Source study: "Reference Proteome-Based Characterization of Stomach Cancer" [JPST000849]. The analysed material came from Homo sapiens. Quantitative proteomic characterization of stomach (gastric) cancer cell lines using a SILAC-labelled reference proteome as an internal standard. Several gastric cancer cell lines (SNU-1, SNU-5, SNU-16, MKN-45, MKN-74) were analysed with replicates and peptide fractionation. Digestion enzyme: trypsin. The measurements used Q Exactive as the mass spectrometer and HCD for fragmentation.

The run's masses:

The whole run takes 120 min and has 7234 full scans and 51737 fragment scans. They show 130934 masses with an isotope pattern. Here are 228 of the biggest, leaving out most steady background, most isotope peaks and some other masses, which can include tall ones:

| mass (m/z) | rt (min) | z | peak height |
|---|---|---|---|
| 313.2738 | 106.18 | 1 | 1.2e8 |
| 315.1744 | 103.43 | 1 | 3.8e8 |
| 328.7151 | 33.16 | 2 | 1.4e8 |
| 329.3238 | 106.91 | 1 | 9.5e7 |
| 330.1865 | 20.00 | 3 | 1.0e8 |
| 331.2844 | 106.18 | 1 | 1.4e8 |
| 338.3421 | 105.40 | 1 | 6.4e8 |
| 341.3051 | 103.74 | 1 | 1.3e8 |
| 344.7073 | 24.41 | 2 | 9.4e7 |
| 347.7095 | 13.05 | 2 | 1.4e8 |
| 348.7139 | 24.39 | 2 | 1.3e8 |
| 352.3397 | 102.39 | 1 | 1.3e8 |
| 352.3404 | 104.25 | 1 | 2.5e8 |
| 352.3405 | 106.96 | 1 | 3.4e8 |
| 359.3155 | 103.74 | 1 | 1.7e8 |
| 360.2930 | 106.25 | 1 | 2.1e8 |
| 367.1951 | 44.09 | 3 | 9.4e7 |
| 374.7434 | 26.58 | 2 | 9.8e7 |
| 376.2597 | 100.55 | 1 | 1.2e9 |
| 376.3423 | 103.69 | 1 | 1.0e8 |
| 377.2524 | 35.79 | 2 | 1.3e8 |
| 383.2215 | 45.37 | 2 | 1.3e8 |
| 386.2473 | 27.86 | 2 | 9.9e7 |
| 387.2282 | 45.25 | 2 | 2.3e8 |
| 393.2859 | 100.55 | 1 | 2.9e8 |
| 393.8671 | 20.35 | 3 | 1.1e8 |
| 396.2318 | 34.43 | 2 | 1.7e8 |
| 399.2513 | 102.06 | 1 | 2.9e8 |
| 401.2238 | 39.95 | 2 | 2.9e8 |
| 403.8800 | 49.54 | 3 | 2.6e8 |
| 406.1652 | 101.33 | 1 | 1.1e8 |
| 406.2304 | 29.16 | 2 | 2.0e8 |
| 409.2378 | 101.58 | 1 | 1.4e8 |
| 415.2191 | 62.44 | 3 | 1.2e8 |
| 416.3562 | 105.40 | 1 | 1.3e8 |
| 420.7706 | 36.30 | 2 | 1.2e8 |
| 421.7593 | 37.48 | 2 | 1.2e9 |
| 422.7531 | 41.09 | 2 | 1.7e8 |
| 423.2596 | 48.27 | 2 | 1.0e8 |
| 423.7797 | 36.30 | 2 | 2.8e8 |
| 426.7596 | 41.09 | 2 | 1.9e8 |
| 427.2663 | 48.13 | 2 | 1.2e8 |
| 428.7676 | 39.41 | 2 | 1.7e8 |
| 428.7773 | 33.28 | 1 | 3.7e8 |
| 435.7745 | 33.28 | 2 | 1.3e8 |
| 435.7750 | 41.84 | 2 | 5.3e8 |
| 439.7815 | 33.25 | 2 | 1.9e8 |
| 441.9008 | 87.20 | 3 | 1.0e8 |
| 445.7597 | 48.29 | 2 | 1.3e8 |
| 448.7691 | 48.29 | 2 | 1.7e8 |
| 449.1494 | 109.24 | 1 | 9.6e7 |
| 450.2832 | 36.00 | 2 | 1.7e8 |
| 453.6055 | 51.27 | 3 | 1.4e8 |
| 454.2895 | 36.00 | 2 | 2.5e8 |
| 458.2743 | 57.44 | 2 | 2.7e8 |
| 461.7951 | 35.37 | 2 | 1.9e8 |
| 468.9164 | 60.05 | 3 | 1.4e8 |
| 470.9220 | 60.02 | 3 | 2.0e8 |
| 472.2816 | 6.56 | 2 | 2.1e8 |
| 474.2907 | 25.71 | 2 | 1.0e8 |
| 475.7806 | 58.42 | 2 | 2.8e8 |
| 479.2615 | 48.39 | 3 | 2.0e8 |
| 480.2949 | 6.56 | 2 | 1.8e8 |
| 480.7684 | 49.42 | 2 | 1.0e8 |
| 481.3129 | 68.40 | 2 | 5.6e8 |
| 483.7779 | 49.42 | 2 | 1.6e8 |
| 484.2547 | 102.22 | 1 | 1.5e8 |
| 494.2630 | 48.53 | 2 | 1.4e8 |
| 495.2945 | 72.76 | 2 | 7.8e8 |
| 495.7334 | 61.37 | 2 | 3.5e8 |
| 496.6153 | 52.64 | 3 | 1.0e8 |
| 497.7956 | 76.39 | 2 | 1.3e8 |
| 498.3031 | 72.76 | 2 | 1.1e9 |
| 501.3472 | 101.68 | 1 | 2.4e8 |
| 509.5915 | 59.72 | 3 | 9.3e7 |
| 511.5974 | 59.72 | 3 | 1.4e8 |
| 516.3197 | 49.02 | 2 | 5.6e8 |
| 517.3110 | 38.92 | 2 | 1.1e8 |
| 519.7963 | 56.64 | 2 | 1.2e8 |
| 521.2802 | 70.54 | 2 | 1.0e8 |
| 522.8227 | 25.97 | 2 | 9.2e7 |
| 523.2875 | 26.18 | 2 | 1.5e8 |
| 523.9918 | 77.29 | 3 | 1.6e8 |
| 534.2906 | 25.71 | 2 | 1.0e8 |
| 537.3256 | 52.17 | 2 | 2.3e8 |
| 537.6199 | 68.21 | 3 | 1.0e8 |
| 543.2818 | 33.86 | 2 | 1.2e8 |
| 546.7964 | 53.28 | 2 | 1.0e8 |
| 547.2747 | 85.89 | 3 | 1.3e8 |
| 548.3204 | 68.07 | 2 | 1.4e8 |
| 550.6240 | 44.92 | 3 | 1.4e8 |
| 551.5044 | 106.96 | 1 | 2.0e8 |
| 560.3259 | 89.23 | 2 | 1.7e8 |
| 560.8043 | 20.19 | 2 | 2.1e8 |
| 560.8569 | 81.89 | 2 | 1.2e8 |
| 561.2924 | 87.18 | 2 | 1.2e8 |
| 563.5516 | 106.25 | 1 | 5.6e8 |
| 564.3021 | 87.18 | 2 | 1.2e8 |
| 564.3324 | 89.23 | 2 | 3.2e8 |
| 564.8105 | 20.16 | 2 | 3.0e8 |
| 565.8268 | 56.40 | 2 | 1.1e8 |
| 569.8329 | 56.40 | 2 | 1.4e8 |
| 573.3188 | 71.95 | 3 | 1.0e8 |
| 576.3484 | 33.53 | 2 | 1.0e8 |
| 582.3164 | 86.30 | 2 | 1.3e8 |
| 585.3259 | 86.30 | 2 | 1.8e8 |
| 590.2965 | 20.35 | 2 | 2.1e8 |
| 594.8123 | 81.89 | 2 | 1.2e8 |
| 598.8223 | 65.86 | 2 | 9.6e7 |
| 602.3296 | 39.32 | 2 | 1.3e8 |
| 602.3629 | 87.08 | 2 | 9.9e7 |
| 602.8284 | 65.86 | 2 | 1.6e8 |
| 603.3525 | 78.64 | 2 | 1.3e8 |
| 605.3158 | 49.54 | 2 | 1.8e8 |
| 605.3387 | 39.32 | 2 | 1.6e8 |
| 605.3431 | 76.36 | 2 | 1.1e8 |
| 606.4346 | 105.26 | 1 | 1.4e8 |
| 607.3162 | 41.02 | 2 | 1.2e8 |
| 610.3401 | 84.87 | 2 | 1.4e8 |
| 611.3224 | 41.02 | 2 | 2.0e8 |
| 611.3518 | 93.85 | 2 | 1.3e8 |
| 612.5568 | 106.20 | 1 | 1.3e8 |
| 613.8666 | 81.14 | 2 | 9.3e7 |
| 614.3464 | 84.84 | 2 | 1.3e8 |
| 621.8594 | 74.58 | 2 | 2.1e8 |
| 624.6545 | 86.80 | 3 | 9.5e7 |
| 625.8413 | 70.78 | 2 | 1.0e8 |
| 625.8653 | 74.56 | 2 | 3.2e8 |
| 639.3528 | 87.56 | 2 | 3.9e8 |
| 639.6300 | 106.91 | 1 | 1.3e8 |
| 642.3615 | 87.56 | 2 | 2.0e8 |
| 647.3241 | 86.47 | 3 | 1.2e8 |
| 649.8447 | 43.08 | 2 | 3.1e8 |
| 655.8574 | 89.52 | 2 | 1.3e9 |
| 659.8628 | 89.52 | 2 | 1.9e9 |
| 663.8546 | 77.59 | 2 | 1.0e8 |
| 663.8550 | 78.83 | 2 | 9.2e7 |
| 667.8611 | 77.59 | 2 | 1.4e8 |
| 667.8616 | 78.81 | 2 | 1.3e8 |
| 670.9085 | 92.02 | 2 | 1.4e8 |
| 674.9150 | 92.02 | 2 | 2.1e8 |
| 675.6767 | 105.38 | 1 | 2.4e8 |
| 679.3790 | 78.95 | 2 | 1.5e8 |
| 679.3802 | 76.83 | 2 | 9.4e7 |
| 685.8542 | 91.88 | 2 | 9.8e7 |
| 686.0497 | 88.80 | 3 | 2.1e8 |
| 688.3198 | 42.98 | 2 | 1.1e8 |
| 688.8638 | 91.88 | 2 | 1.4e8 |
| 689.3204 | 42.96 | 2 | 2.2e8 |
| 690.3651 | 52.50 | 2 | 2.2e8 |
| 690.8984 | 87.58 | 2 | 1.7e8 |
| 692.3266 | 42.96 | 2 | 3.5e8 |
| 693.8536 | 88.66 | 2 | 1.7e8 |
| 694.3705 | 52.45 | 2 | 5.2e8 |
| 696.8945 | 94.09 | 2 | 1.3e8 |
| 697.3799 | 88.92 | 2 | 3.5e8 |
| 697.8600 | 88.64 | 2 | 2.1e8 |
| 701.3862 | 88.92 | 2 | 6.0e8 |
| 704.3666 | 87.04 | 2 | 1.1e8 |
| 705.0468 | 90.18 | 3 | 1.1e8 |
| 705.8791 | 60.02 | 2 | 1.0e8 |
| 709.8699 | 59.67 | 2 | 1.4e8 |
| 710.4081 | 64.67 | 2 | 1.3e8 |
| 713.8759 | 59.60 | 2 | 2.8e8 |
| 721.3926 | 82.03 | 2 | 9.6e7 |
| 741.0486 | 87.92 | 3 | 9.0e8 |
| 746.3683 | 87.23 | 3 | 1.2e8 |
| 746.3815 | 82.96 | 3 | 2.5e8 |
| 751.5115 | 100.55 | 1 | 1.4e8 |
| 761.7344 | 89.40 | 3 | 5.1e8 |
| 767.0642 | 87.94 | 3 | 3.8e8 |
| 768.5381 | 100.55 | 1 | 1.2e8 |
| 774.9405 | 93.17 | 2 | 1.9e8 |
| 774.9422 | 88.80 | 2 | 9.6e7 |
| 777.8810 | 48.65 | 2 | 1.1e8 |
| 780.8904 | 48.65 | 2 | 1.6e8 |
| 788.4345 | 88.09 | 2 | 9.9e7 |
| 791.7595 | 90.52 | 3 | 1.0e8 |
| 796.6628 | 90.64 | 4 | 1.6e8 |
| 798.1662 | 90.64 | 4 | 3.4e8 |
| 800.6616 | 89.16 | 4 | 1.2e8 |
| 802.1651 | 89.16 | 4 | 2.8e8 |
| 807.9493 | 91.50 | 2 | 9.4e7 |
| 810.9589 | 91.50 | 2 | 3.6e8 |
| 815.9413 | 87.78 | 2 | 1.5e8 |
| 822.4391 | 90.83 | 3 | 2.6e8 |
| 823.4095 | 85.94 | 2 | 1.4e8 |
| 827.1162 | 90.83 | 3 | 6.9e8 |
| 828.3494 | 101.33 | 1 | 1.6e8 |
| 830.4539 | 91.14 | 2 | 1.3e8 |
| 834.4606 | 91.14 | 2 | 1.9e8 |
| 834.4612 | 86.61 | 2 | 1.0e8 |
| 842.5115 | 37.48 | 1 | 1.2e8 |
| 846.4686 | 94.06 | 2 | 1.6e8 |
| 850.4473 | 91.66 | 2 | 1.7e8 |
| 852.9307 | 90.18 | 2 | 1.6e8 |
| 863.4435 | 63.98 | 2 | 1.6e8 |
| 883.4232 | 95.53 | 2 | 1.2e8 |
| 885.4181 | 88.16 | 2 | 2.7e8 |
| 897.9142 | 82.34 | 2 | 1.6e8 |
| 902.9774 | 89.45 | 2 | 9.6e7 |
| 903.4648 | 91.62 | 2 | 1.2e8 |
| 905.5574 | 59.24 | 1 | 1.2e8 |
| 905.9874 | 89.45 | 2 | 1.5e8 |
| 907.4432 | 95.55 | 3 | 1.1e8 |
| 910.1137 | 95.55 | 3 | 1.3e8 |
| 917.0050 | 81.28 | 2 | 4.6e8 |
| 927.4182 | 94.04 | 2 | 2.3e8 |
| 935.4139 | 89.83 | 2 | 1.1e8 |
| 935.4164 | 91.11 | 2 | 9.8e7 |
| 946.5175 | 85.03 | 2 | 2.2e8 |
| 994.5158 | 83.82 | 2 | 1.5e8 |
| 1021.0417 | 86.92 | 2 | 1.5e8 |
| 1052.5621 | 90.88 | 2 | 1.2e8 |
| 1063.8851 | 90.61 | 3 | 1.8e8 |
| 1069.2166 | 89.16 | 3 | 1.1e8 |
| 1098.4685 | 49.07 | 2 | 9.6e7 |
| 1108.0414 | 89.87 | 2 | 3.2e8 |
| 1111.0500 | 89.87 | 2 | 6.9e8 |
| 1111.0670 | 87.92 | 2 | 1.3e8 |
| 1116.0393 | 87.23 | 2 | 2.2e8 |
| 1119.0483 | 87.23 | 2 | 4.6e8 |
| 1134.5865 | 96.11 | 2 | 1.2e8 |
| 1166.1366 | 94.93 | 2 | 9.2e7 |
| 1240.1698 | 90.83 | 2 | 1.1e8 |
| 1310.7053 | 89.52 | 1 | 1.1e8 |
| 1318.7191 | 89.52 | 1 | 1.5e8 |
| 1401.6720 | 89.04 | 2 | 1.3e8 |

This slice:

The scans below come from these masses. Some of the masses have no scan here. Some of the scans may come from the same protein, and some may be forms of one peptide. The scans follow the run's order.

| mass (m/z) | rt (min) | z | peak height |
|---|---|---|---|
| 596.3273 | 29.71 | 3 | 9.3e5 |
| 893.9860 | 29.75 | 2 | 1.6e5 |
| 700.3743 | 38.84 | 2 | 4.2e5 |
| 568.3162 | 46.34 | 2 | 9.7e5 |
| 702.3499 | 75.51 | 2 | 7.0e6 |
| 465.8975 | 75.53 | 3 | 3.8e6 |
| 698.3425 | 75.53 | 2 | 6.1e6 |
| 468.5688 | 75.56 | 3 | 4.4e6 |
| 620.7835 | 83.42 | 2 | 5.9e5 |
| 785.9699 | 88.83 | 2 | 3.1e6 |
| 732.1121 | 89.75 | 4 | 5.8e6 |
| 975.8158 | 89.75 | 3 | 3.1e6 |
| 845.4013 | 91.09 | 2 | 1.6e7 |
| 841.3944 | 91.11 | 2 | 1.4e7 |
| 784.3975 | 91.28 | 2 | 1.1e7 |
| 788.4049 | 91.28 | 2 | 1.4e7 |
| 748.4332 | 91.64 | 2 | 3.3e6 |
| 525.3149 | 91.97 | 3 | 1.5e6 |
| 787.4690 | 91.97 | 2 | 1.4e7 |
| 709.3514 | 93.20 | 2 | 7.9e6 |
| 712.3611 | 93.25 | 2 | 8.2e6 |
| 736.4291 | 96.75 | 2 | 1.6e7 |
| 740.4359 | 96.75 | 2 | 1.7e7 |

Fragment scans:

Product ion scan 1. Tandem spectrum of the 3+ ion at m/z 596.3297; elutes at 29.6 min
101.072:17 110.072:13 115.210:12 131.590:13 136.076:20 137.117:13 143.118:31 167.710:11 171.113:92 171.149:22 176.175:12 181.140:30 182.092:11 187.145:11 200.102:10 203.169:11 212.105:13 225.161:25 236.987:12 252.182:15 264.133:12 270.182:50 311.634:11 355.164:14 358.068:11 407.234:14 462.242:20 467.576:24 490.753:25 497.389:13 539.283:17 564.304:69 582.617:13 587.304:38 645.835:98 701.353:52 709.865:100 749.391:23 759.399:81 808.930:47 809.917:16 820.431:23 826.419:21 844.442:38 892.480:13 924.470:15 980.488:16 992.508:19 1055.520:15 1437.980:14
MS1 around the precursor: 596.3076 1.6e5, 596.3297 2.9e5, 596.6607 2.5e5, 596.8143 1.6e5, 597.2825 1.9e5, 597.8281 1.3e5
Assignment: VAVVQYSGTGQQR(+6.02)PER(+6.02)
Est. probability: 99%
Source protein: Collagen alpha-1(VI) chain (COL6A1, P12109)
Peaks accounted for: 709.865 = y12++, 645.835 = y11++, 171.113 = b2+, 759.399 = y13++, 564.304 = y10++, 701.353 = y12-NH3++, 270.182 = b3+, 808.930 = y14++, 143.118 = a2+, 181.140 = y1+, 136.076 = Y immonium, 101.072 = Q immonium, 407.234 = y3+

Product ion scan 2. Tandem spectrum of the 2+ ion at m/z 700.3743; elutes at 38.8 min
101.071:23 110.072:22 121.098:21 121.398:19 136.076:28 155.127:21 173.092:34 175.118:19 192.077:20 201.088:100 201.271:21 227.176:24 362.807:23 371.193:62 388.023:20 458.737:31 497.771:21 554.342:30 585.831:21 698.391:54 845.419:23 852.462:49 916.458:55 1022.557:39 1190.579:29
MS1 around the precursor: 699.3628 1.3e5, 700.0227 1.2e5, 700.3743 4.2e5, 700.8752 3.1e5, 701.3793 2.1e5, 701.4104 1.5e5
Assignment: AEIGIAM(+15.99)GSGTAVAK(+8.01)
Est. probability: 99%
Source protein: Sarcoplasmic/endoplasmic reticulum calcium ATPase 2 (ATP2A2, P16615) (or a close relative)
Peaks accounted for: 201.088 = b2+, 371.193 = b4+, 916.458 = y10+, 698.391 = y8+, 173.092 = a2+, 458.737 = y10++, 554.342 = y6+, 845.419 = y9+, 155.127 = y1+

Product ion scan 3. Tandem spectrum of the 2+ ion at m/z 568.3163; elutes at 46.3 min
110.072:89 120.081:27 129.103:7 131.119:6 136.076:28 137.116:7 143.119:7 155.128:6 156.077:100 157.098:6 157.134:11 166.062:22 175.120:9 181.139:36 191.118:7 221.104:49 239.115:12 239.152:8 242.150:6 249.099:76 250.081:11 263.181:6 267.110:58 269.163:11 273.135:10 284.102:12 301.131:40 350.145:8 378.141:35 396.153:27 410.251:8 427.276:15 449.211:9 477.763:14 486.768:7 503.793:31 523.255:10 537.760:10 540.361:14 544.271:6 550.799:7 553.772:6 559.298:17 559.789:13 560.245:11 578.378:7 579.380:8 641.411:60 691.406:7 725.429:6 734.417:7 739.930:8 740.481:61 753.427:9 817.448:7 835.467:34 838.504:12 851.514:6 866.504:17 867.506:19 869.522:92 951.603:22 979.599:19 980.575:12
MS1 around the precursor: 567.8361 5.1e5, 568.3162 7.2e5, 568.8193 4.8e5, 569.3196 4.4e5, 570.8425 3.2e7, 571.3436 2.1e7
Assignment: EHEVTIFVR(+6.02)
Est. probability: 99%
Source protein: ATP-citrate synthase (ACLY, P53396)
Peaks accounted for: 869.522 = y7+, 110.072 = H immonium, 249.099 = b2-H2O+, 740.481 = y6+, 641.411 = y5+, 267.110 = b2+, 181.139 = y1+, 378.141 = b3-H2O+, 503.793 = y8++, 396.153 = b3+, 120.081 = F immonium, 427.276 = y3+, 540.361 = y4+, 239.115 = a2+, 410.251 = y3-NH3+, 263.181 = y2-NH3+, 851.514 = y7-H2O+

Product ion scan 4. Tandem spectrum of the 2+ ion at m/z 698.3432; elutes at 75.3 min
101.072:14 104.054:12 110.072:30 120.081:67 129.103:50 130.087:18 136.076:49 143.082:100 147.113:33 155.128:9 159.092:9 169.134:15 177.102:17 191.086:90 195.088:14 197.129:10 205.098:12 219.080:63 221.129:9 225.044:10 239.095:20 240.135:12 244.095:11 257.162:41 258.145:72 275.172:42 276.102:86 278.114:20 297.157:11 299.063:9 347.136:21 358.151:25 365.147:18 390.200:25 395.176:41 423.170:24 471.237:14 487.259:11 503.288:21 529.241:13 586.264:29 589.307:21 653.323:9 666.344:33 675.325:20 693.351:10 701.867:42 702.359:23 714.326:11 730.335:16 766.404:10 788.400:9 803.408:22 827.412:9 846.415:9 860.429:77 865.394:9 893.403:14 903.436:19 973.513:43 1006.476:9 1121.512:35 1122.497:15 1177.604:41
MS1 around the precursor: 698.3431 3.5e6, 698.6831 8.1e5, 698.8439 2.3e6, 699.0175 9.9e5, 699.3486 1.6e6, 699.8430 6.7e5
Assignment: SMGFIGHYLDQK
Est. probability: 99%
Source protein: ATP-citrate synthase (ACLY, P53396)
Peaks accounted for: 191.086 = a2+, 276.102 = b3+, 860.429 = y7+, 258.145 = y2-NH3+, 120.081 = F immonium, 219.080 = b2+, 129.103 = y1-H2O+, 136.076 = Y immonium, 973.513 = y8+, 275.172 = y2+, 257.162 = y2-H2O+, 395.176 = a4+, 1177.604 = y10+, 1121.512 = b10+, 147.113 = y1+, 666.344 = y5+, 110.072 = H immonium, 358.151 = internal-GHY, 390.200 = y3+, 423.170 = b4+, 803.408 = y6+, 503.288 = y4+, 589.307 = y10++, 130.087 = y1-NH3+, 177.102 = internal-GF-CO, 730.335 = b7+, 471.237 = internal-IGHY, 893.403 = b8+, 101.072 = Q immonium, 195.088 = internal-GH, 529.241 = internal-HYLD, 205.098 = internal-GF, 104.054 = M immonium, 487.259 = y8++, 244.095 = internal-DQ, 1006.476 = b9+

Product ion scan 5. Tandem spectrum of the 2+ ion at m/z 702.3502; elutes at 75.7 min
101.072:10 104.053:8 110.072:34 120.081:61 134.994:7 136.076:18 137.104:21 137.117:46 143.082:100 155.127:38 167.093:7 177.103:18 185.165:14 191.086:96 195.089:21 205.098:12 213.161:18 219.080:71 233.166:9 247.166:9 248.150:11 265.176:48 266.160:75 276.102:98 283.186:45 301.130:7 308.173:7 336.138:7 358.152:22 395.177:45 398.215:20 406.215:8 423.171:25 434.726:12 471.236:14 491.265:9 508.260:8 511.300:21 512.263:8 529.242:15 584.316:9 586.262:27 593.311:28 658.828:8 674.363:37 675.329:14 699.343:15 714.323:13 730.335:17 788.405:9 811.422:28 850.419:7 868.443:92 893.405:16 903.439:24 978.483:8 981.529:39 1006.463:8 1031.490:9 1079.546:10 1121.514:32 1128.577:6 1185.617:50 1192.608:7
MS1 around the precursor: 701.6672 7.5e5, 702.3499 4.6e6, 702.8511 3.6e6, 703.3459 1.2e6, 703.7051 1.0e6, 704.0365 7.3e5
Against scan 4, this peptide measures about 8.01 Da heavier. Shared peaks include that scan's b2+, b3+, b4+, b7+, b8+ and b10+. Shifted by that mass: scan 4's y1+ to 155.127, y2+ to 283.186, y3+ to 398.215, y4+ to 511.300, y5+ to 674.363.
Assignment: SMGFIGHYLDQK(+8.01)
Est. probability: 99%
Source protein: ATP-citrate synthase (ACLY, P53396)
Peaks accounted for: 276.102 = b3+, 191.086 = a2+, 868.443 = y7+, 266.160 = y2-NH3+, 219.080 = b2+, 120.081 = F immonium, 1185.617 = y10+, 265.176 = y2-H2O+, 137.117 = y1-H2O+, 395.177 = a4+, 283.186 = y2+, 981.529 = y8+, 155.127 = y1+, 674.363 = y5+, 110.072 = H immonium, 1121.514 = b10+, 811.422 = y6+, 593.311 = y10++, 423.171 = b4+, 358.152 = internal-GHY, 511.300 = y4+, 195.089 = internal-GH, 398.215 = y3+, 136.076 = Y immonium, 177.103 = internal-GF-CO, 730.335 = b7+, 893.405 = b8+, 529.242 = internal-HYLD, 471.236 = internal-IGHY, 434.726 = y7++, 205.098 = internal-GF, 101.072 = Q immonium, 491.265 = y8++, 104.053 = M immonium, 658.828 = y11++, 406.215 = y6++, 308.173 = internal-IGH, 336.138 = internal-MGF, 301.130 = internal-HY, 167.093 = internal-GH-CO

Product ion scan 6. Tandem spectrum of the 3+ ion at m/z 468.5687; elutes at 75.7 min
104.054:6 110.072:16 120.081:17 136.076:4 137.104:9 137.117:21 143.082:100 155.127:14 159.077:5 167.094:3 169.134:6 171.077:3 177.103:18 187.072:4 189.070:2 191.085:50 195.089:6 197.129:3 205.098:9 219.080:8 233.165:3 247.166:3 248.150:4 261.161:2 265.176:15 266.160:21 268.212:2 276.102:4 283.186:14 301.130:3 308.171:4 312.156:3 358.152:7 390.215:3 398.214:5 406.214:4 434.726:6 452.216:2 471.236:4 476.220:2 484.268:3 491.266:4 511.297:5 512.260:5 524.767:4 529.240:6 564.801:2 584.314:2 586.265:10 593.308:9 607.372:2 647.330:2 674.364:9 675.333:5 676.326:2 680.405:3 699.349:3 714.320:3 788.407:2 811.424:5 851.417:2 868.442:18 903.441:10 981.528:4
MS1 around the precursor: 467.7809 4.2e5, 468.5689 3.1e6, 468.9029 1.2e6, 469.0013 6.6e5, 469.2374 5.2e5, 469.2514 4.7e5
Same neutral mass as scan 5, in a different charge state and at about the same time. The peaks in common include scan 5's y5+, y6+, y6++, y7+, y7++, y8+, y8++ and y10++.
Assignment: SMGFIGHYLDQK(+8.01)
Est. probability: 99%
Source protein: ATP-citrate synthase (ACLY, P53396)
Peaks accounted for: 191.085 = a2+, 266.160 = y2-NH3+, 137.117 = y1-H2O+, 177.103 = internal-GF-CO, 868.442 = y7+, 120.081 = F immonium, 110.072 = H immonium, 265.176 = y2-H2O+, 283.186 = y2+, 155.127 = y1+, 205.098 = internal-GF, 674.364 = y5+, 593.308 = y10++, 219.080 = b2+, 358.152 = internal-GHY, 104.054 = M immonium, 195.089 = internal-GH, 434.726 = y7++, 529.240 = internal-HYLD, 398.214 = y3+, 511.297 = y4+, 811.424 = y6+, 136.076 = Y immonium, 491.266 = y8++, 308.171 = internal-IGH, 406.214 = y6++, 981.528 = y8+, 471.236 = internal-IGHY, 276.102 = b3+, 233.165 = internal-FI-CO, 301.130 = internal-HY, 167.094 = internal-GH-CO, 261.161 = internal-FI, 851.417 = y7-NH3+, 564.801 = y9++, 189.070 = internal-MG

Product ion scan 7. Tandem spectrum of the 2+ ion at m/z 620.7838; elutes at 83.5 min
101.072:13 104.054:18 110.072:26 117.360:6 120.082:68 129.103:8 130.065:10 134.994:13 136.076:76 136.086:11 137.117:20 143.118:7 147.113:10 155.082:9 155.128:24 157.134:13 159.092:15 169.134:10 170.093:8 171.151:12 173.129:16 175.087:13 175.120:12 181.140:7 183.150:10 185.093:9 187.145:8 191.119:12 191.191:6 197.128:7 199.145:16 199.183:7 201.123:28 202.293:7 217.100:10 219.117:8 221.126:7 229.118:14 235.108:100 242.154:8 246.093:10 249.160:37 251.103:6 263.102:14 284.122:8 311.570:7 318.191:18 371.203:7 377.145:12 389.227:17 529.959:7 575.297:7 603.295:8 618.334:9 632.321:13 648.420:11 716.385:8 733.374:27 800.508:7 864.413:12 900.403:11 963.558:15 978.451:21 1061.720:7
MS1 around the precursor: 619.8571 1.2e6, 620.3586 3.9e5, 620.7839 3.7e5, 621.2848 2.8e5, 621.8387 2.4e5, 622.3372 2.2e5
Assignment: DFNMTGWAYK(+8.01)
Est. probability: 99%
Source protein: Protein phosphatase 1H (PPM1H, Q9ULR3)
Peaks accounted for: 235.108 = a2+, 136.076 = Y immonium, 120.082 = F immonium, 733.374 = y6+, 155.128 = y1+, 978.451 = y8+, 137.117 = y1-H2O+, 104.054 = M immonium, 318.191 = y2+, 389.227 = y3+, 159.092 = W immonium, 263.102 = b2+, 632.321 = y5+, 377.145 = b3+, 864.413 = y7+, 575.297 = y4+

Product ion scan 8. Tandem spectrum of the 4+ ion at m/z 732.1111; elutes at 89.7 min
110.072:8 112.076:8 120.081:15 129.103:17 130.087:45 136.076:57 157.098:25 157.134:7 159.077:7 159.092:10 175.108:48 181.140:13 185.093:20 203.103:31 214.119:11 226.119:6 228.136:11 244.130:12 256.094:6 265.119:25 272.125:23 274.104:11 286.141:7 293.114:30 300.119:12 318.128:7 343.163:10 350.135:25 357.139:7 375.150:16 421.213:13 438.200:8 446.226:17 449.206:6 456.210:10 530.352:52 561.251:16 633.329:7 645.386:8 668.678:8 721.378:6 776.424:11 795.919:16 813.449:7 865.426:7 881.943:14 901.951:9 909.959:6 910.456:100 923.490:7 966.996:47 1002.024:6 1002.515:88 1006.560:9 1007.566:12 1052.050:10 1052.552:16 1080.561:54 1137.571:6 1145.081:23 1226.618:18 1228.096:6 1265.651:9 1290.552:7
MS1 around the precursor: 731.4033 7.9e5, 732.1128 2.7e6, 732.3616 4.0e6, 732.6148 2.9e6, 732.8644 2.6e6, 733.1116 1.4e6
Assignment: TTDGVYEGVAIGGDR(+6.02)YPGSTFMDHVLR(+6.02)
Est. probability: 99%
Source protein: ATP-citrate synthase (ACLY, P53396)
Peaks accounted for: 910.456 = y16++, 1002.515 = y18++, 136.076 = Y immonium, 1080.561 = y20++, 530.352 = y4+, 175.108 = a2+, 966.996 = y17++, 203.103 = b2+, 293.114 = internal-YE, 265.119 = internal-YE-CO, 157.098 = internal-GV, 350.135 = internal-YEG, 272.125 = internal-DGV, 1145.081 = y21++, 185.093 = b2-H2O+, 1226.618 = y22++, 129.103 = internal-GV-CO, 375.150 = b4+, 795.919 = y13++, 1052.552 = y19++ 13C, 120.081 = F immonium, 881.943 = y15++, 181.140 = y1+, 300.119 = b3-H2O+, 228.136 = internal-GVA, 776.424 = y6+, 274.104 = internal-TDG, 343.163 = internal-IGGD, 456.210 = b5-H2O+, 1052.050 = y19++, 1265.651 = y11+, 110.072 = H immonium, 668.678 = y18+++, 645.386 = y5+, 286.141 = internal-EGV, 633.329 = y11++, 357.139 = b4-H2O+, 318.128 = b3+, 923.490 = y7+, 449.206 = internal-GVYE, 256.094 = internal-TDG-H2O

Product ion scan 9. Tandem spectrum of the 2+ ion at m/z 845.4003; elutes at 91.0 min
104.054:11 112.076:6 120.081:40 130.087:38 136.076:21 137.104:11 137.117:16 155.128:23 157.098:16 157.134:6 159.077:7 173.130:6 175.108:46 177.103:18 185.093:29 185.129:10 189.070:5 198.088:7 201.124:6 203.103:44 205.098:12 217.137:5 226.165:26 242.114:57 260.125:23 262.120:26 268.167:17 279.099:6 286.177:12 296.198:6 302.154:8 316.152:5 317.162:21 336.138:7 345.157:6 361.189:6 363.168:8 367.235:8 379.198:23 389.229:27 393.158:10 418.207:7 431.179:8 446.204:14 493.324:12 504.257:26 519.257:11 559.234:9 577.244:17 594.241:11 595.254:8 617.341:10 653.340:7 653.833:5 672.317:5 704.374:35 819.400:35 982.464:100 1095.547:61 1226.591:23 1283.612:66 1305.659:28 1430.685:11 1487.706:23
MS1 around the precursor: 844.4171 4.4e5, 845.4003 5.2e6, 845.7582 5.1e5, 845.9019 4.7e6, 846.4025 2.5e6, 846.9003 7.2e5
Assignment: TTGFGMIYDSLDYAK(+8.01)
Est. probability: 99%
Source protein: Small ribosomal subunit protein eS24 (RPS24, P62847)
Peaks accounted for: 982.464 = y8+, 1283.612 = y11+, 1095.547 = y9+, 242.114 = b3-H2O+, 175.108 = a2+, 203.103 = b2+, 120.081 = F immonium, 704.374 = y6+, 819.400 = y7+, 185.093 = b2-H2O+, 389.229 = y3+, 226.165 = y2+, 504.257 = y4+, 262.120 = internal-GFG, 155.128 = y1+, 260.125 = b3+, 1487.706 = y13+, 1226.591 = y10+, 136.076 = Y immonium, 177.103 = internal-GF-CO, 577.244 = b6-H2O+, 137.117 = y1-H2O+, 446.204 = b5-H2O+, 205.098 = internal-GF, 104.054 = M immonium, 1430.685 = y12+, 617.341 = y5+, 393.158 = internal-GFGM, 431.179 = internal-DSLD, 302.154 = internal-GMI, 595.254 = b6+, 363.168 = internal-TGFG, 159.077 = internal-TG, 336.138 = internal-FGM, 173.130 = internal-SL-CO, 201.124 = internal-SL, 279.099 = internal-YD, 189.070 = internal-GM, 316.152 = internal-DSL

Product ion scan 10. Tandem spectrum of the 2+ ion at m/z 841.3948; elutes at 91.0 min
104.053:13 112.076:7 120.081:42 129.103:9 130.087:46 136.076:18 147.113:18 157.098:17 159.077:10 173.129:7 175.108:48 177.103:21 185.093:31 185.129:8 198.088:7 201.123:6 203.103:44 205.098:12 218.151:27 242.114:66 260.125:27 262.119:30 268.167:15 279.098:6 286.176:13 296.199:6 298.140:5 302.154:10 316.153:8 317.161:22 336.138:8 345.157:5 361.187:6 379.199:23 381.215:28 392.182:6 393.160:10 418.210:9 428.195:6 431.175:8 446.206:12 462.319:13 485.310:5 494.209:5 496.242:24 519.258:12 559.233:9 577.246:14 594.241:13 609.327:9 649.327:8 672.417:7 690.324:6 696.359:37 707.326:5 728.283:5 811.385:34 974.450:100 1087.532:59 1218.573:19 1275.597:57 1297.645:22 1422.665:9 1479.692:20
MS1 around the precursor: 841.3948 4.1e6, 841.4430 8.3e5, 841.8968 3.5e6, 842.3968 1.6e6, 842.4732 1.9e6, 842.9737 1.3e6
Compared with scan 9, the neutral mass is about 8.01 Da lighter. Shared peaks include scan 9's b2+ and b3+. Shifted by that mass: scan 9's y1+ to 147.113, y2+ to 218.151, y3+ to 381.215, y4+ to 496.242, y5+ to 609.327.
Assignment: TTGFGMIYDSLDYAK
Est. probability: 99%
Source protein: Small ribosomal subunit protein eS24 (RPS24, P62847)
Peaks accounted for: 974.450 = y8+, 242.114 = b3-H2O+, 1087.532 = y9+, 1275.597 = y11+, 175.108 = a2+, 130.087 = y1-NH3+, 203.103 = b2+, 120.081 = F immonium, 696.359 = y6+, 811.385 = y7+, 185.093 = b2-H2O+, 262.119 = internal-GFG, 381.215 = y3+, 218.151 = y2+, 260.125 = b3+, 496.242 = y4+, 177.103 = internal-GF-CO, 1479.692 = y13+, 1218.573 = y10+, 147.113 = y1+, 136.076 = Y immonium, 577.246 = b6-H2O+, 104.053 = M immonium, 205.098 = internal-GF, 446.206 = b5-H2O+, 302.154 = internal-GMI, 159.077 = internal-TG, 393.160 = internal-GFGM, 129.103 = y1-H2O+, 609.327 = y5+, 1422.665 = y12+, 431.175 = internal-DSLD, 336.138 = internal-FGM, 316.153 = internal-DSL, 201.123 = y2-NH3+, 392.182 = internal-IYD, 279.098 = internal-YD, 690.324 = b7-H2O+, 298.140 = internal-DSL-H2O

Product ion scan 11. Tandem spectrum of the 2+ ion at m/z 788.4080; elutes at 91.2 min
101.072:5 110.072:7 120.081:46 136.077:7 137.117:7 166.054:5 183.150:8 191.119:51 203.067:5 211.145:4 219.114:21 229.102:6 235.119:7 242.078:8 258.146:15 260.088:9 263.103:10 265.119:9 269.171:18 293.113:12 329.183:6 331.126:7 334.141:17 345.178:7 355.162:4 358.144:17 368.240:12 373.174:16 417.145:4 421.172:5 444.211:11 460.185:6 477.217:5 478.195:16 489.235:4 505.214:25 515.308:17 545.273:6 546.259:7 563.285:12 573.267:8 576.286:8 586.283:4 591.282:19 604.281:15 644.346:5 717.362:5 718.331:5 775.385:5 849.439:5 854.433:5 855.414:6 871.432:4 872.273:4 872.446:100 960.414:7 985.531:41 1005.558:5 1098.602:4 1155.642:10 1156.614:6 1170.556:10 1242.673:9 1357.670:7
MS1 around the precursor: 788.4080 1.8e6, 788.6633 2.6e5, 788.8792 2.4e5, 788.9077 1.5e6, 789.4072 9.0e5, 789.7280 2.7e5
Assignment: AFDSGIIPMEFVNK(+8.01)
Est. probability: 99%
Source protein: ATP-citrate synthase (ACLY, P53396)
Peaks accounted for: 872.446 = y7+, 191.119 = a2+, 120.081 = F immonium, 985.531 = y8+, 505.214 = internal-PMEF, 219.114 = b2+, 591.282 = b6+, 269.171 = y2+, 515.308 = y4+, 334.141 = b3+, 358.144 = internal-PME, 373.174 = internal-DSGI, 478.195 = b5+, 258.146 = internal-SGI, 604.281 = internal-PMEFV, 563.285 = a6+, 368.240 = y3+, 263.103 = internal-FD, 1155.642 = y10+, 1242.673 = y11+, 260.088 = internal-DSG, 183.150 = internal-IP-CO, 573.267 = b6-H2O+, 242.078 = internal-DSG-H2O, 137.117 = y1-H2O+, 855.414 = y7-NH3+, 460.185 = b5-H2O+, 229.102 = internal-PM, 203.067 = internal-DS, 644.346 = y5+, 421.172 = b4+, 854.433 = y7-H2O+, 775.385 = y6+, 1098.602 = y9+, 211.145 = internal-IP

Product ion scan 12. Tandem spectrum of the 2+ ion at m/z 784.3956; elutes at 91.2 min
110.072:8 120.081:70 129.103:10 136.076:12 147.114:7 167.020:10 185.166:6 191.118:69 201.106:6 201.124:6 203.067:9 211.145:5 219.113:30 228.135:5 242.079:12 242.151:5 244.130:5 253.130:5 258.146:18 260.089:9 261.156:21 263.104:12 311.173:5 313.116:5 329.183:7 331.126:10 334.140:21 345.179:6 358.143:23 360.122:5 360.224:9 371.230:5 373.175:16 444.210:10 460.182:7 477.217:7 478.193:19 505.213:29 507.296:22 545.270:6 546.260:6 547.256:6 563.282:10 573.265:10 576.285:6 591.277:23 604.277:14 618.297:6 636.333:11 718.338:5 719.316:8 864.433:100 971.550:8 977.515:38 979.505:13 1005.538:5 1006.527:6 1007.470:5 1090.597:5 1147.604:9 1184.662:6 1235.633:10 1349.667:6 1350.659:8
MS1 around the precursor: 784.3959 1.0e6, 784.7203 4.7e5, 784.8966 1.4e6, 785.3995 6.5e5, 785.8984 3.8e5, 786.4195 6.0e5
Compared with scan 11, the neutral mass is about 8.02 Da lighter. Recurring here: that scan's b2+, b3+, b5+ and b6+. Moved by the same mass: scan 11's y3+ to 360.224, y4+ to 507.296, y5+ to 636.333, y7+ to 864.433, y8+ to 977.515.
Assignment: AFDSGIIPMEFVNK
Est. probability: 99%
Source protein: ATP-citrate synthase (ACLY, P53396)
Peaks accounted for: 864.433 = y7+, 120.081 = F immonium, 191.118 = a2+, 977.515 = y8+, 219.113 = b2+, 505.213 = internal-PMEF, 591.277 = b6+, 358.143 = internal-PME, 507.296 = y4+, 334.140 = b3+, 261.156 = y2+, 478.193 = b5+, 258.146 = internal-SGI, 373.175 = internal-DSGI, 604.277 = internal-PMEFV, 263.104 = internal-FD, 242.079 = internal-DSG-H2O, 636.333 = y5+, 563.282 = a6+, 129.103 = y1-H2O+, 573.265 = b6-H2O+, 1147.604 = y10+, 360.224 = y3+, 260.089 = internal-DSG, 203.067 = internal-DS, 1350.659 = y12+ 13C, 147.114 = y1+, 460.182 = b5-H2O+, 201.106 = b2-H2O+, 1349.667 = y12+, 244.130 = y2-NH3+, 371.230 = internal-SGII, 211.145 = internal-IP, 1090.597 = y9+

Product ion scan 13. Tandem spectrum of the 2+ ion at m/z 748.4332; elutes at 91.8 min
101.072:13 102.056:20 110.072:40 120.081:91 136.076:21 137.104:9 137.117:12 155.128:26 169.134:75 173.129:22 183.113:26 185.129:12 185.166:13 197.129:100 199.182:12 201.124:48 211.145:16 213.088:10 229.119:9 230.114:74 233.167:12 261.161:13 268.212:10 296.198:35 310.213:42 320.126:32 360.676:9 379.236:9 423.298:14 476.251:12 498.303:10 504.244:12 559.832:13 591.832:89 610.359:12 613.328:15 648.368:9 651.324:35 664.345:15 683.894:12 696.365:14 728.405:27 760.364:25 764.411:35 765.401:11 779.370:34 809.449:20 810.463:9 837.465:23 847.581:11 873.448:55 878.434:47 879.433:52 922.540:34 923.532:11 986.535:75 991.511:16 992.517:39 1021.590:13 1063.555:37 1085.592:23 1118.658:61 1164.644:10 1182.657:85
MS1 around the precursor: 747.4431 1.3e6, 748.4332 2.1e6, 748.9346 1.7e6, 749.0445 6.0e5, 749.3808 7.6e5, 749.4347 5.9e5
Assignment: ISLPVILM(+15.99)DETLK(+8.01)
Est. probability: 99%
Source protein: Sarcoplasmic/endoplasmic reticulum calcium ATPase 2 (ATP2A2, P16615)
Peaks accounted for: 591.832 = y10++, 1182.657 = y10+, 986.535 = y8+, 1118.658 = y10-CH4SO+, 873.448 = y7+, 201.124 = b2+, 310.213 = internal-LPV, 296.198 = b3-H2O+, 922.540 = y8-CH4SO+, 183.113 = b2-H2O+, 155.128 = y1+, 760.364 = y6+, 173.129 = a2+, 102.056 = E immonium, 809.449 = y7-CH4SO+, 613.328 = y5+, 696.365 = y6-CH4SO+, 423.298 = internal-LPVI, 559.832 = y10-CH4SO++, 137.117 = y1-H2O+, 498.303 = y4+, 1164.644 = y10-H2O+, 268.212 = y2+, 648.368 = y11++

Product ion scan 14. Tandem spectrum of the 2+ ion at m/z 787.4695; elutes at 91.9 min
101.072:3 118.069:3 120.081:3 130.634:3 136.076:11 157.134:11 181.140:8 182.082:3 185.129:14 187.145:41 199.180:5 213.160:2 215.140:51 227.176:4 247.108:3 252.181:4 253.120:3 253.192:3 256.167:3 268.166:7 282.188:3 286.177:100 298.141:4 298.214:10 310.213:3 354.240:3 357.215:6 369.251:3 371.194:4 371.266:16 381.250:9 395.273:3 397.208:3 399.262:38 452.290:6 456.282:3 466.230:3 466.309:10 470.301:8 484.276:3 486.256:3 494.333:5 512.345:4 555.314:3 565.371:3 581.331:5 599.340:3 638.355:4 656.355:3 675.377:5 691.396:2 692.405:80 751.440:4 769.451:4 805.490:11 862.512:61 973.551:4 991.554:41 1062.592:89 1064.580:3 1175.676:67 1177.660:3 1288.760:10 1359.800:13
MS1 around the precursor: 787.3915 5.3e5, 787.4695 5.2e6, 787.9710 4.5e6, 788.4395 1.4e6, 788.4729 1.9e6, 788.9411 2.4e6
Assignment: TIAIIAEGIPEALTR(+6.02)
Est. probability: 99%
Source protein: ATP-citrate synthase (ACLY, P53396)
Peaks accounted for: 286.177 = b3+, 1062.592 = y10+, 692.405 = y6+, 1175.676 = y11+, 862.512 = y8+, 215.140 = b2+, 991.554 = y9+, 187.145 = a2+, 399.262 = b4+, 371.266 = a4+, 185.129 = internal-IA, 1359.800 = y13+, 157.134 = internal-IA-CO, 805.490 = y7+, 298.214 = internal-IAI, 466.309 = y4+, 1288.760 = y12+, 381.250 = b4-H2O+, 181.140 = y1+, 268.166 = b3-H2O+, 675.377 = y6-NH3+, 199.180 = internal-II-CO, 494.333 = b5-H2O+, 512.345 = b5+, 751.440 = b8-H2O+, 371.194 = internal-IAEG, 227.176 = internal-II, 298.141 = internal-PEA, 973.551 = y9-H2O+, 769.451 = b8+, 282.188 = y2+, 565.371 = b6-H2O+, 369.251 = internal-AIIA, 395.273 = y3+, 397.208 = internal-EGIP

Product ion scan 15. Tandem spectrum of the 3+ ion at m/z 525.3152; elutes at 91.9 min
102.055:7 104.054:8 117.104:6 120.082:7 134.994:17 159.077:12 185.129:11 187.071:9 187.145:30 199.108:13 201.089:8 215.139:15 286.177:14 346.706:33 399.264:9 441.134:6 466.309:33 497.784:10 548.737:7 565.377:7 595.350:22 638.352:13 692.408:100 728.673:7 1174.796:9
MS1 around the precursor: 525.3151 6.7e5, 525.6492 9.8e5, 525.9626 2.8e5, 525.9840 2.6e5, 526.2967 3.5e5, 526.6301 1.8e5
The same neutral mass as scan 14, at another charge and at about the same time. Shared peaks include that scan's b2+, b3+, b4+, y4+ and y6+.
Assignment: TIAIIAEGIPEALTR(+6.02)
Est. probability: 90%
Source protein: ATP-citrate synthase (ACLY, P53396)
Peaks accounted for: 692.408 = y6+, 466.309 = y4+, 346.706 = y6++, 187.145 = a2+, 595.350 = y5+, 215.139 = b2+, 286.177 = b3+, 159.077 = internal-EG-CO, 185.129 = internal-IA, 399.264 = b4+, 187.071 = internal-EG, 201.089 = internal-AE, 102.055 = E immonium, 565.377 = b6-H2O+

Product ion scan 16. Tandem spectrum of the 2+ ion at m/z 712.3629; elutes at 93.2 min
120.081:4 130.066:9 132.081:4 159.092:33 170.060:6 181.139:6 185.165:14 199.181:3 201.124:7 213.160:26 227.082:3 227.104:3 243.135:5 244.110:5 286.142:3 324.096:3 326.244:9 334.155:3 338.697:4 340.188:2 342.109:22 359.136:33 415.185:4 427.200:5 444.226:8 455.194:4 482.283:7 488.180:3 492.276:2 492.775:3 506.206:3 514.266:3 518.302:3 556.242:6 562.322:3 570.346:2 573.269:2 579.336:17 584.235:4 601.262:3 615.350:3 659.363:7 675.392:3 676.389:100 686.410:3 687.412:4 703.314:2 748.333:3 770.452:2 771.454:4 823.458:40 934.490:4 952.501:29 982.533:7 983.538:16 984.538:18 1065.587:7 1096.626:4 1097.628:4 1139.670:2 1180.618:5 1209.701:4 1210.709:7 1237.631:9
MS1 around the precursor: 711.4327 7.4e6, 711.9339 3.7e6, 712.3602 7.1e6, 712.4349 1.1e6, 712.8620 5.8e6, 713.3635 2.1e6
Assignment: WGDIEFPPPFGR(+6.02)
Est. probability: 99%
Source protein: ATP-citrate synthase (ACLY, P53396)
Peaks accounted for: 676.389 = y6+, 823.458 = y7+, 359.136 = b3+, 159.092 = W immonium, 952.501 = y8+, 579.336 = y5+, 1237.631 = y11+, 659.363 = y6-NH3+, 482.283 = y4+, 1065.587 = y9+, 181.139 = y1+, 244.110 = b2+, 243.135 = internal-IE, 1180.618 = y10+, 934.490 = y8-H2O+, 338.697 = y6++, 120.081 = F immonium, 415.185 = internal-GDIE, 601.262 = b5+, 286.142 = internal-GDI, 748.333 = b6+, 573.269 = a5+

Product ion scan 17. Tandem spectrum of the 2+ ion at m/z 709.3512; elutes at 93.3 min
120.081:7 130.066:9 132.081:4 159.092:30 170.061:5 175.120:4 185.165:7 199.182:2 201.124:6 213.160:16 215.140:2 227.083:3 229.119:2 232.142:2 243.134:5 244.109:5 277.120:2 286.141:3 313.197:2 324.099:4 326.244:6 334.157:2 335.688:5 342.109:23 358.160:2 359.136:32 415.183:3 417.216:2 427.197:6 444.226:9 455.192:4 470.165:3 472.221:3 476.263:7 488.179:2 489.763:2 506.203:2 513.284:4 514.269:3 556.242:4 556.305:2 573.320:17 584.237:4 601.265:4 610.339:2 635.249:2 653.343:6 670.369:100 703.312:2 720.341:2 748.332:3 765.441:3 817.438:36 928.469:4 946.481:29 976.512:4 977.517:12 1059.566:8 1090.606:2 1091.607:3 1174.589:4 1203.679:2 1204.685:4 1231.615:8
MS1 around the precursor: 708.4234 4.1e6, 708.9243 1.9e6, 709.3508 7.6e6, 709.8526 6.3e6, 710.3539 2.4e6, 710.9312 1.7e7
Against scan 16, this peptide measures about 6.02 Da lighter. The peaks in common include scan 16's b2+, b3+, b5+ and b6+. Moved by the same mass, divided by the ion's charge: scan 16's y1+ to 175.120, y4+ to 476.263, y5+ to 573.320, y6+ to 670.369, y6++ to 335.688.
Assignment: WGDIEFPPPFGR
Est. probability: 99%
Source protein: ATP-citrate synthase (ACLY, P53396)
Peaks accounted for: 670.369 = y6+, 817.438 = y7+, 359.136 = b3+, 159.092 = W immonium, 946.481 = y8+, 573.320 = y5+, 444.226 = a4+, 1231.615 = y11+, 1059.566 = y9+, 476.263 = y4+, 120.081 = F immonium, 201.124 = internal-DI-CO, 653.343 = y6-NH3+, 243.134 = internal-IE, 335.688 = y6++, 244.109 = b2+, 1174.589 = y10+, 175.120 = y1+, 601.265 = b5+, 928.469 = y8-H2O+, 415.183 = internal-GDIE, 748.332 = b6+, 472.221 = b4+, 286.141 = internal-GDI, 215.140 = internal-IE-CO, 358.160 = internal-DIE, 232.142 = y2+, 277.120 = internal-EF, 229.119 = internal-DI, 720.341 = a6+

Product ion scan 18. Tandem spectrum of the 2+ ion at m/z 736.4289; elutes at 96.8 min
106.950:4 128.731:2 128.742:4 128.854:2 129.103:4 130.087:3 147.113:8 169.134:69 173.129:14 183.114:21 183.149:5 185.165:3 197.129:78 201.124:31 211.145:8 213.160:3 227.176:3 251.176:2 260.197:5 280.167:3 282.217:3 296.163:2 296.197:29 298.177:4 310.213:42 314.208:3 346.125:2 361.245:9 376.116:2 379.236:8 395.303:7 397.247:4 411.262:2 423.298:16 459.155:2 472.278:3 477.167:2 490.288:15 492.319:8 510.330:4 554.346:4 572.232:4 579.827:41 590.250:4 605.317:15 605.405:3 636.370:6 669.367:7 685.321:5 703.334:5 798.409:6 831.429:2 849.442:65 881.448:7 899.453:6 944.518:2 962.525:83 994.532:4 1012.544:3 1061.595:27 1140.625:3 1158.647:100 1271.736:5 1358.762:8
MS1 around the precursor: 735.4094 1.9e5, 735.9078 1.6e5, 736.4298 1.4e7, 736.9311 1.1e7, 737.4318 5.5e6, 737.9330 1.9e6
Compared with scan 13, the neutral mass is about 24.01 Da lighter. The peaks in common include scan 13's b2+. Shifted by that mass, divided by the ion's charge: scan 13's y7+ to 849.442, y8+ to 962.525, y10+ to 1158.647, y10++ to 579.827, y11++ to 636.370.
Assignment: ISLPVILMDETLK
Est. probability: 99%
Source protein: Sarcoplasmic/endoplasmic reticulum calcium ATPase 2 (ATP2A2, P16615)
Peaks accounted for: 1158.647 = y10+, 962.525 = y8+, 197.129 = internal-PV, 169.134 = internal-PV-CO, 849.442 = y7+, 310.213 = internal-LPV, 579.827 = y10++, 201.124 = b2+, 296.197 = b3-H2O+, 1061.595 = y9+, 183.114 = b2-H2O+, 423.298 = internal-LPVI, 605.317 = y5+, 490.288 = y4+, 173.129 = a2+, 361.245 = y3+, 1358.762 = y12+, 492.319 = b5-H2O+, 147.113 = y1+, 211.145 = internal-LP, 669.367 = internal-PVILMD, 636.370 = y11++, 1271.736 = y11+, 260.197 = y2+, 183.149 = internal-LP-CO, 397.247 = internal-SLPV, 510.330 = b5+, 129.103 = y1-H2O+, 298.177 = internal-SLP, 605.405 = b6-H2O+, 213.160 = internal-VI, 185.165 = internal-VI-CO, 130.087 = y1-NH3+, 227.176 = internal-IL, 280.167 = internal-SLP-H2O, 472.278 = y4-H2O+, 314.208 = b3+, 346.125 = internal-DET, 376.116 = internal-MDE, 477.167 = internal-MDET, 944.518 = y8-H2O+, 411.262 = b4+, 831.429 = y7-H2O+

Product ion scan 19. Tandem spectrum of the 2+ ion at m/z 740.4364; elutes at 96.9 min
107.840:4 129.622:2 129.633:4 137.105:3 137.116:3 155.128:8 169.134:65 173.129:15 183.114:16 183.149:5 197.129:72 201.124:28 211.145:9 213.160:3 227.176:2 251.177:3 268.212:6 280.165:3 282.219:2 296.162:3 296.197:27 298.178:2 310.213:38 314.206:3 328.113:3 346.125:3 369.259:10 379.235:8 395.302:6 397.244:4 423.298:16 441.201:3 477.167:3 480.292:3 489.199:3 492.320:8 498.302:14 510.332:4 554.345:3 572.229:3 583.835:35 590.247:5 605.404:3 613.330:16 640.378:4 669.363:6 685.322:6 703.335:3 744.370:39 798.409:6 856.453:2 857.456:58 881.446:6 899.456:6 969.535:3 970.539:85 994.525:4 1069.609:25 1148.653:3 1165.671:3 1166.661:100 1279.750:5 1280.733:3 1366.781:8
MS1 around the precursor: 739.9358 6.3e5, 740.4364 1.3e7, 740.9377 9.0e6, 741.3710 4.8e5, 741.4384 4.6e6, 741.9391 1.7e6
Relative to scan 18, this peptide measures about 8.02 Da heavier. The peaks in common include scan 18's b2+, b3+ and b5+. Shifted by that mass: that scan's y1+ to 155.128, y2+ to 268.212, y3+ to 369.259, y4+ to 498.302, y5+ to 613.330.
Assignment: ISLPVILMDETLK(+8.01)
Est. probability: 99%
Source protein: Sarcoplasmic/endoplasmic reticulum calcium ATPase 2 (ATP2A2, P16615)
Peaks accounted for: 1166.661 = y10+, 970.539 = y8+, 197.129 = internal-PV, 169.134 = internal-PV-CO, 857.456 = y7+, 744.370 = y6+, 310.213 = internal-LPV, 583.835 = y10++, 201.124 = b2+, 296.197 = b3-H2O+, 1069.609 = y9+, 423.298 = internal-LPVI, 613.330 = y5+, 183.114 = b2-H2O+, 173.129 = a2+, 498.302 = y4+, 369.259 = y3+, 211.145 = internal-LP, 155.128 = y1+, 1366.781 = y12+, 492.320 = b5-H2O+, 669.363 = internal-PVILMD, 268.212 = y2+, 183.149 = internal-LP-CO, 1279.750 = y11+, 397.244 = internal-SLPV, 640.378 = y11++, 510.332 = b5+, 137.116 = y1-H2O+, 1148.653 = y10-H2O+, 314.206 = b3+, 346.125 = internal-DET, 213.160 = internal-VI, 480.292 = y4-H2O+, 605.404 = b6-H2O+, 328.113 = internal-DET-H2O, 280.165 = internal-SLP-H2O, 489.199 = internal-LMDE, 477.167 = internal-MDET, 298.178 = internal-SLP, 227.176 = internal-IL

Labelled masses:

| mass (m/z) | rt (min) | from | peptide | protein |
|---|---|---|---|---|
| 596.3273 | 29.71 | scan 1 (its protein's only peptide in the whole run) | VAVVQYSGTGQQR(+6.02)PER(+6.02) | COL6A1 (rests on one peptide) |
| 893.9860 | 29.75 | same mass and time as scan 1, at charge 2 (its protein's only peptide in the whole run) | VAVVQYSGTGQQR(+6.02)PER(+6.02) | COL6A1 (rests on one peptide) |
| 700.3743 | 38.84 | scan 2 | AEIGIAM(+15.99)GSGTAVAK(+8.01) | ATP2A2 (or a close relative) |
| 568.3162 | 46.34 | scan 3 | EHEVTIFVR(+6.02) | ACLY |
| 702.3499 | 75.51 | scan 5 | SMGFIGHYLDQK(+8.01) | ACLY |
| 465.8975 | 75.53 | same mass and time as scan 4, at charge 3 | SMGFIGHYLDQK | ACLY |
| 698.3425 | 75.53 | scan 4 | SMGFIGHYLDQK | ACLY |
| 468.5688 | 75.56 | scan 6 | SMGFIGHYLDQK(+8.01) | ACLY |
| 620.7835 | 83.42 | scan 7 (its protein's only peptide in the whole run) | DFNMTGWAYK(+8.01) | PPM1H (rests on one peptide) |
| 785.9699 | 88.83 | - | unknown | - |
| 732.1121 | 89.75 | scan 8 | TTDGVYEGVAIGGDR(+6.02)YPGSTFMDHVLR(+6.02) | ACLY |
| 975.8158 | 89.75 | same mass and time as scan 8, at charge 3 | TTDGVYEGVAIGGDR(+6.02)YPGSTFMDHVLR(+6.02) | ACLY |
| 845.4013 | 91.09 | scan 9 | TTGFGMIYDSLDYAK(+8.01) | RPS24 |
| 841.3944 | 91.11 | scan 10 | TTGFGMIYDSLDYAK | RPS24 |
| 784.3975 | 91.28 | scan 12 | AFDSGIIPMEFVNK | ACLY |
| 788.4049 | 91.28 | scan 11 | AFDSGIIPMEFVNK(+8.01) | ACLY |
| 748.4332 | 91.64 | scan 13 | ISLPVILM(+15.99)DETLK(+8.01) | ATP2A2 |
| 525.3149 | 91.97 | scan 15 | TIAIIAEGIPEALTR(+6.02) | ACLY |
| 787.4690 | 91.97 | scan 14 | TIAIIAEGIPEALTR(+6.02) | ACLY |
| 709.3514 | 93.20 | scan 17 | WGDIEFPPPFGR | ACLY |
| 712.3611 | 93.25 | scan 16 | WGDIEFPPPFGR(+6.02) | ACLY |
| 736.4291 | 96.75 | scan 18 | ISLPVILMDETLK | ATP2A2 |
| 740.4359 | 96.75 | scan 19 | ISLPVILMDETLK(+8.01) | ATP2A2 |

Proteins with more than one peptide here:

- Scans 2, 13, 18 and 19: 2 peptides of Sarcoplasmic/endoplasmic reticulum calcium ATPase 2 (ATP2A2, P16615). These scans cover residues 713-727 and 972-984 of its 1042 residues. 1 of the peptides could also come from a close relative.
- Scans 3, 4, 5, 6, 8, 11, 12, 14, 15, 16 and 17: 6 peptides of ATP-citrate synthase (ACLY, P53396). These scans cover residues 233-244, 370-378, 593-607, 677-703, 949-962 and 1066-1077 of its 1101 residues.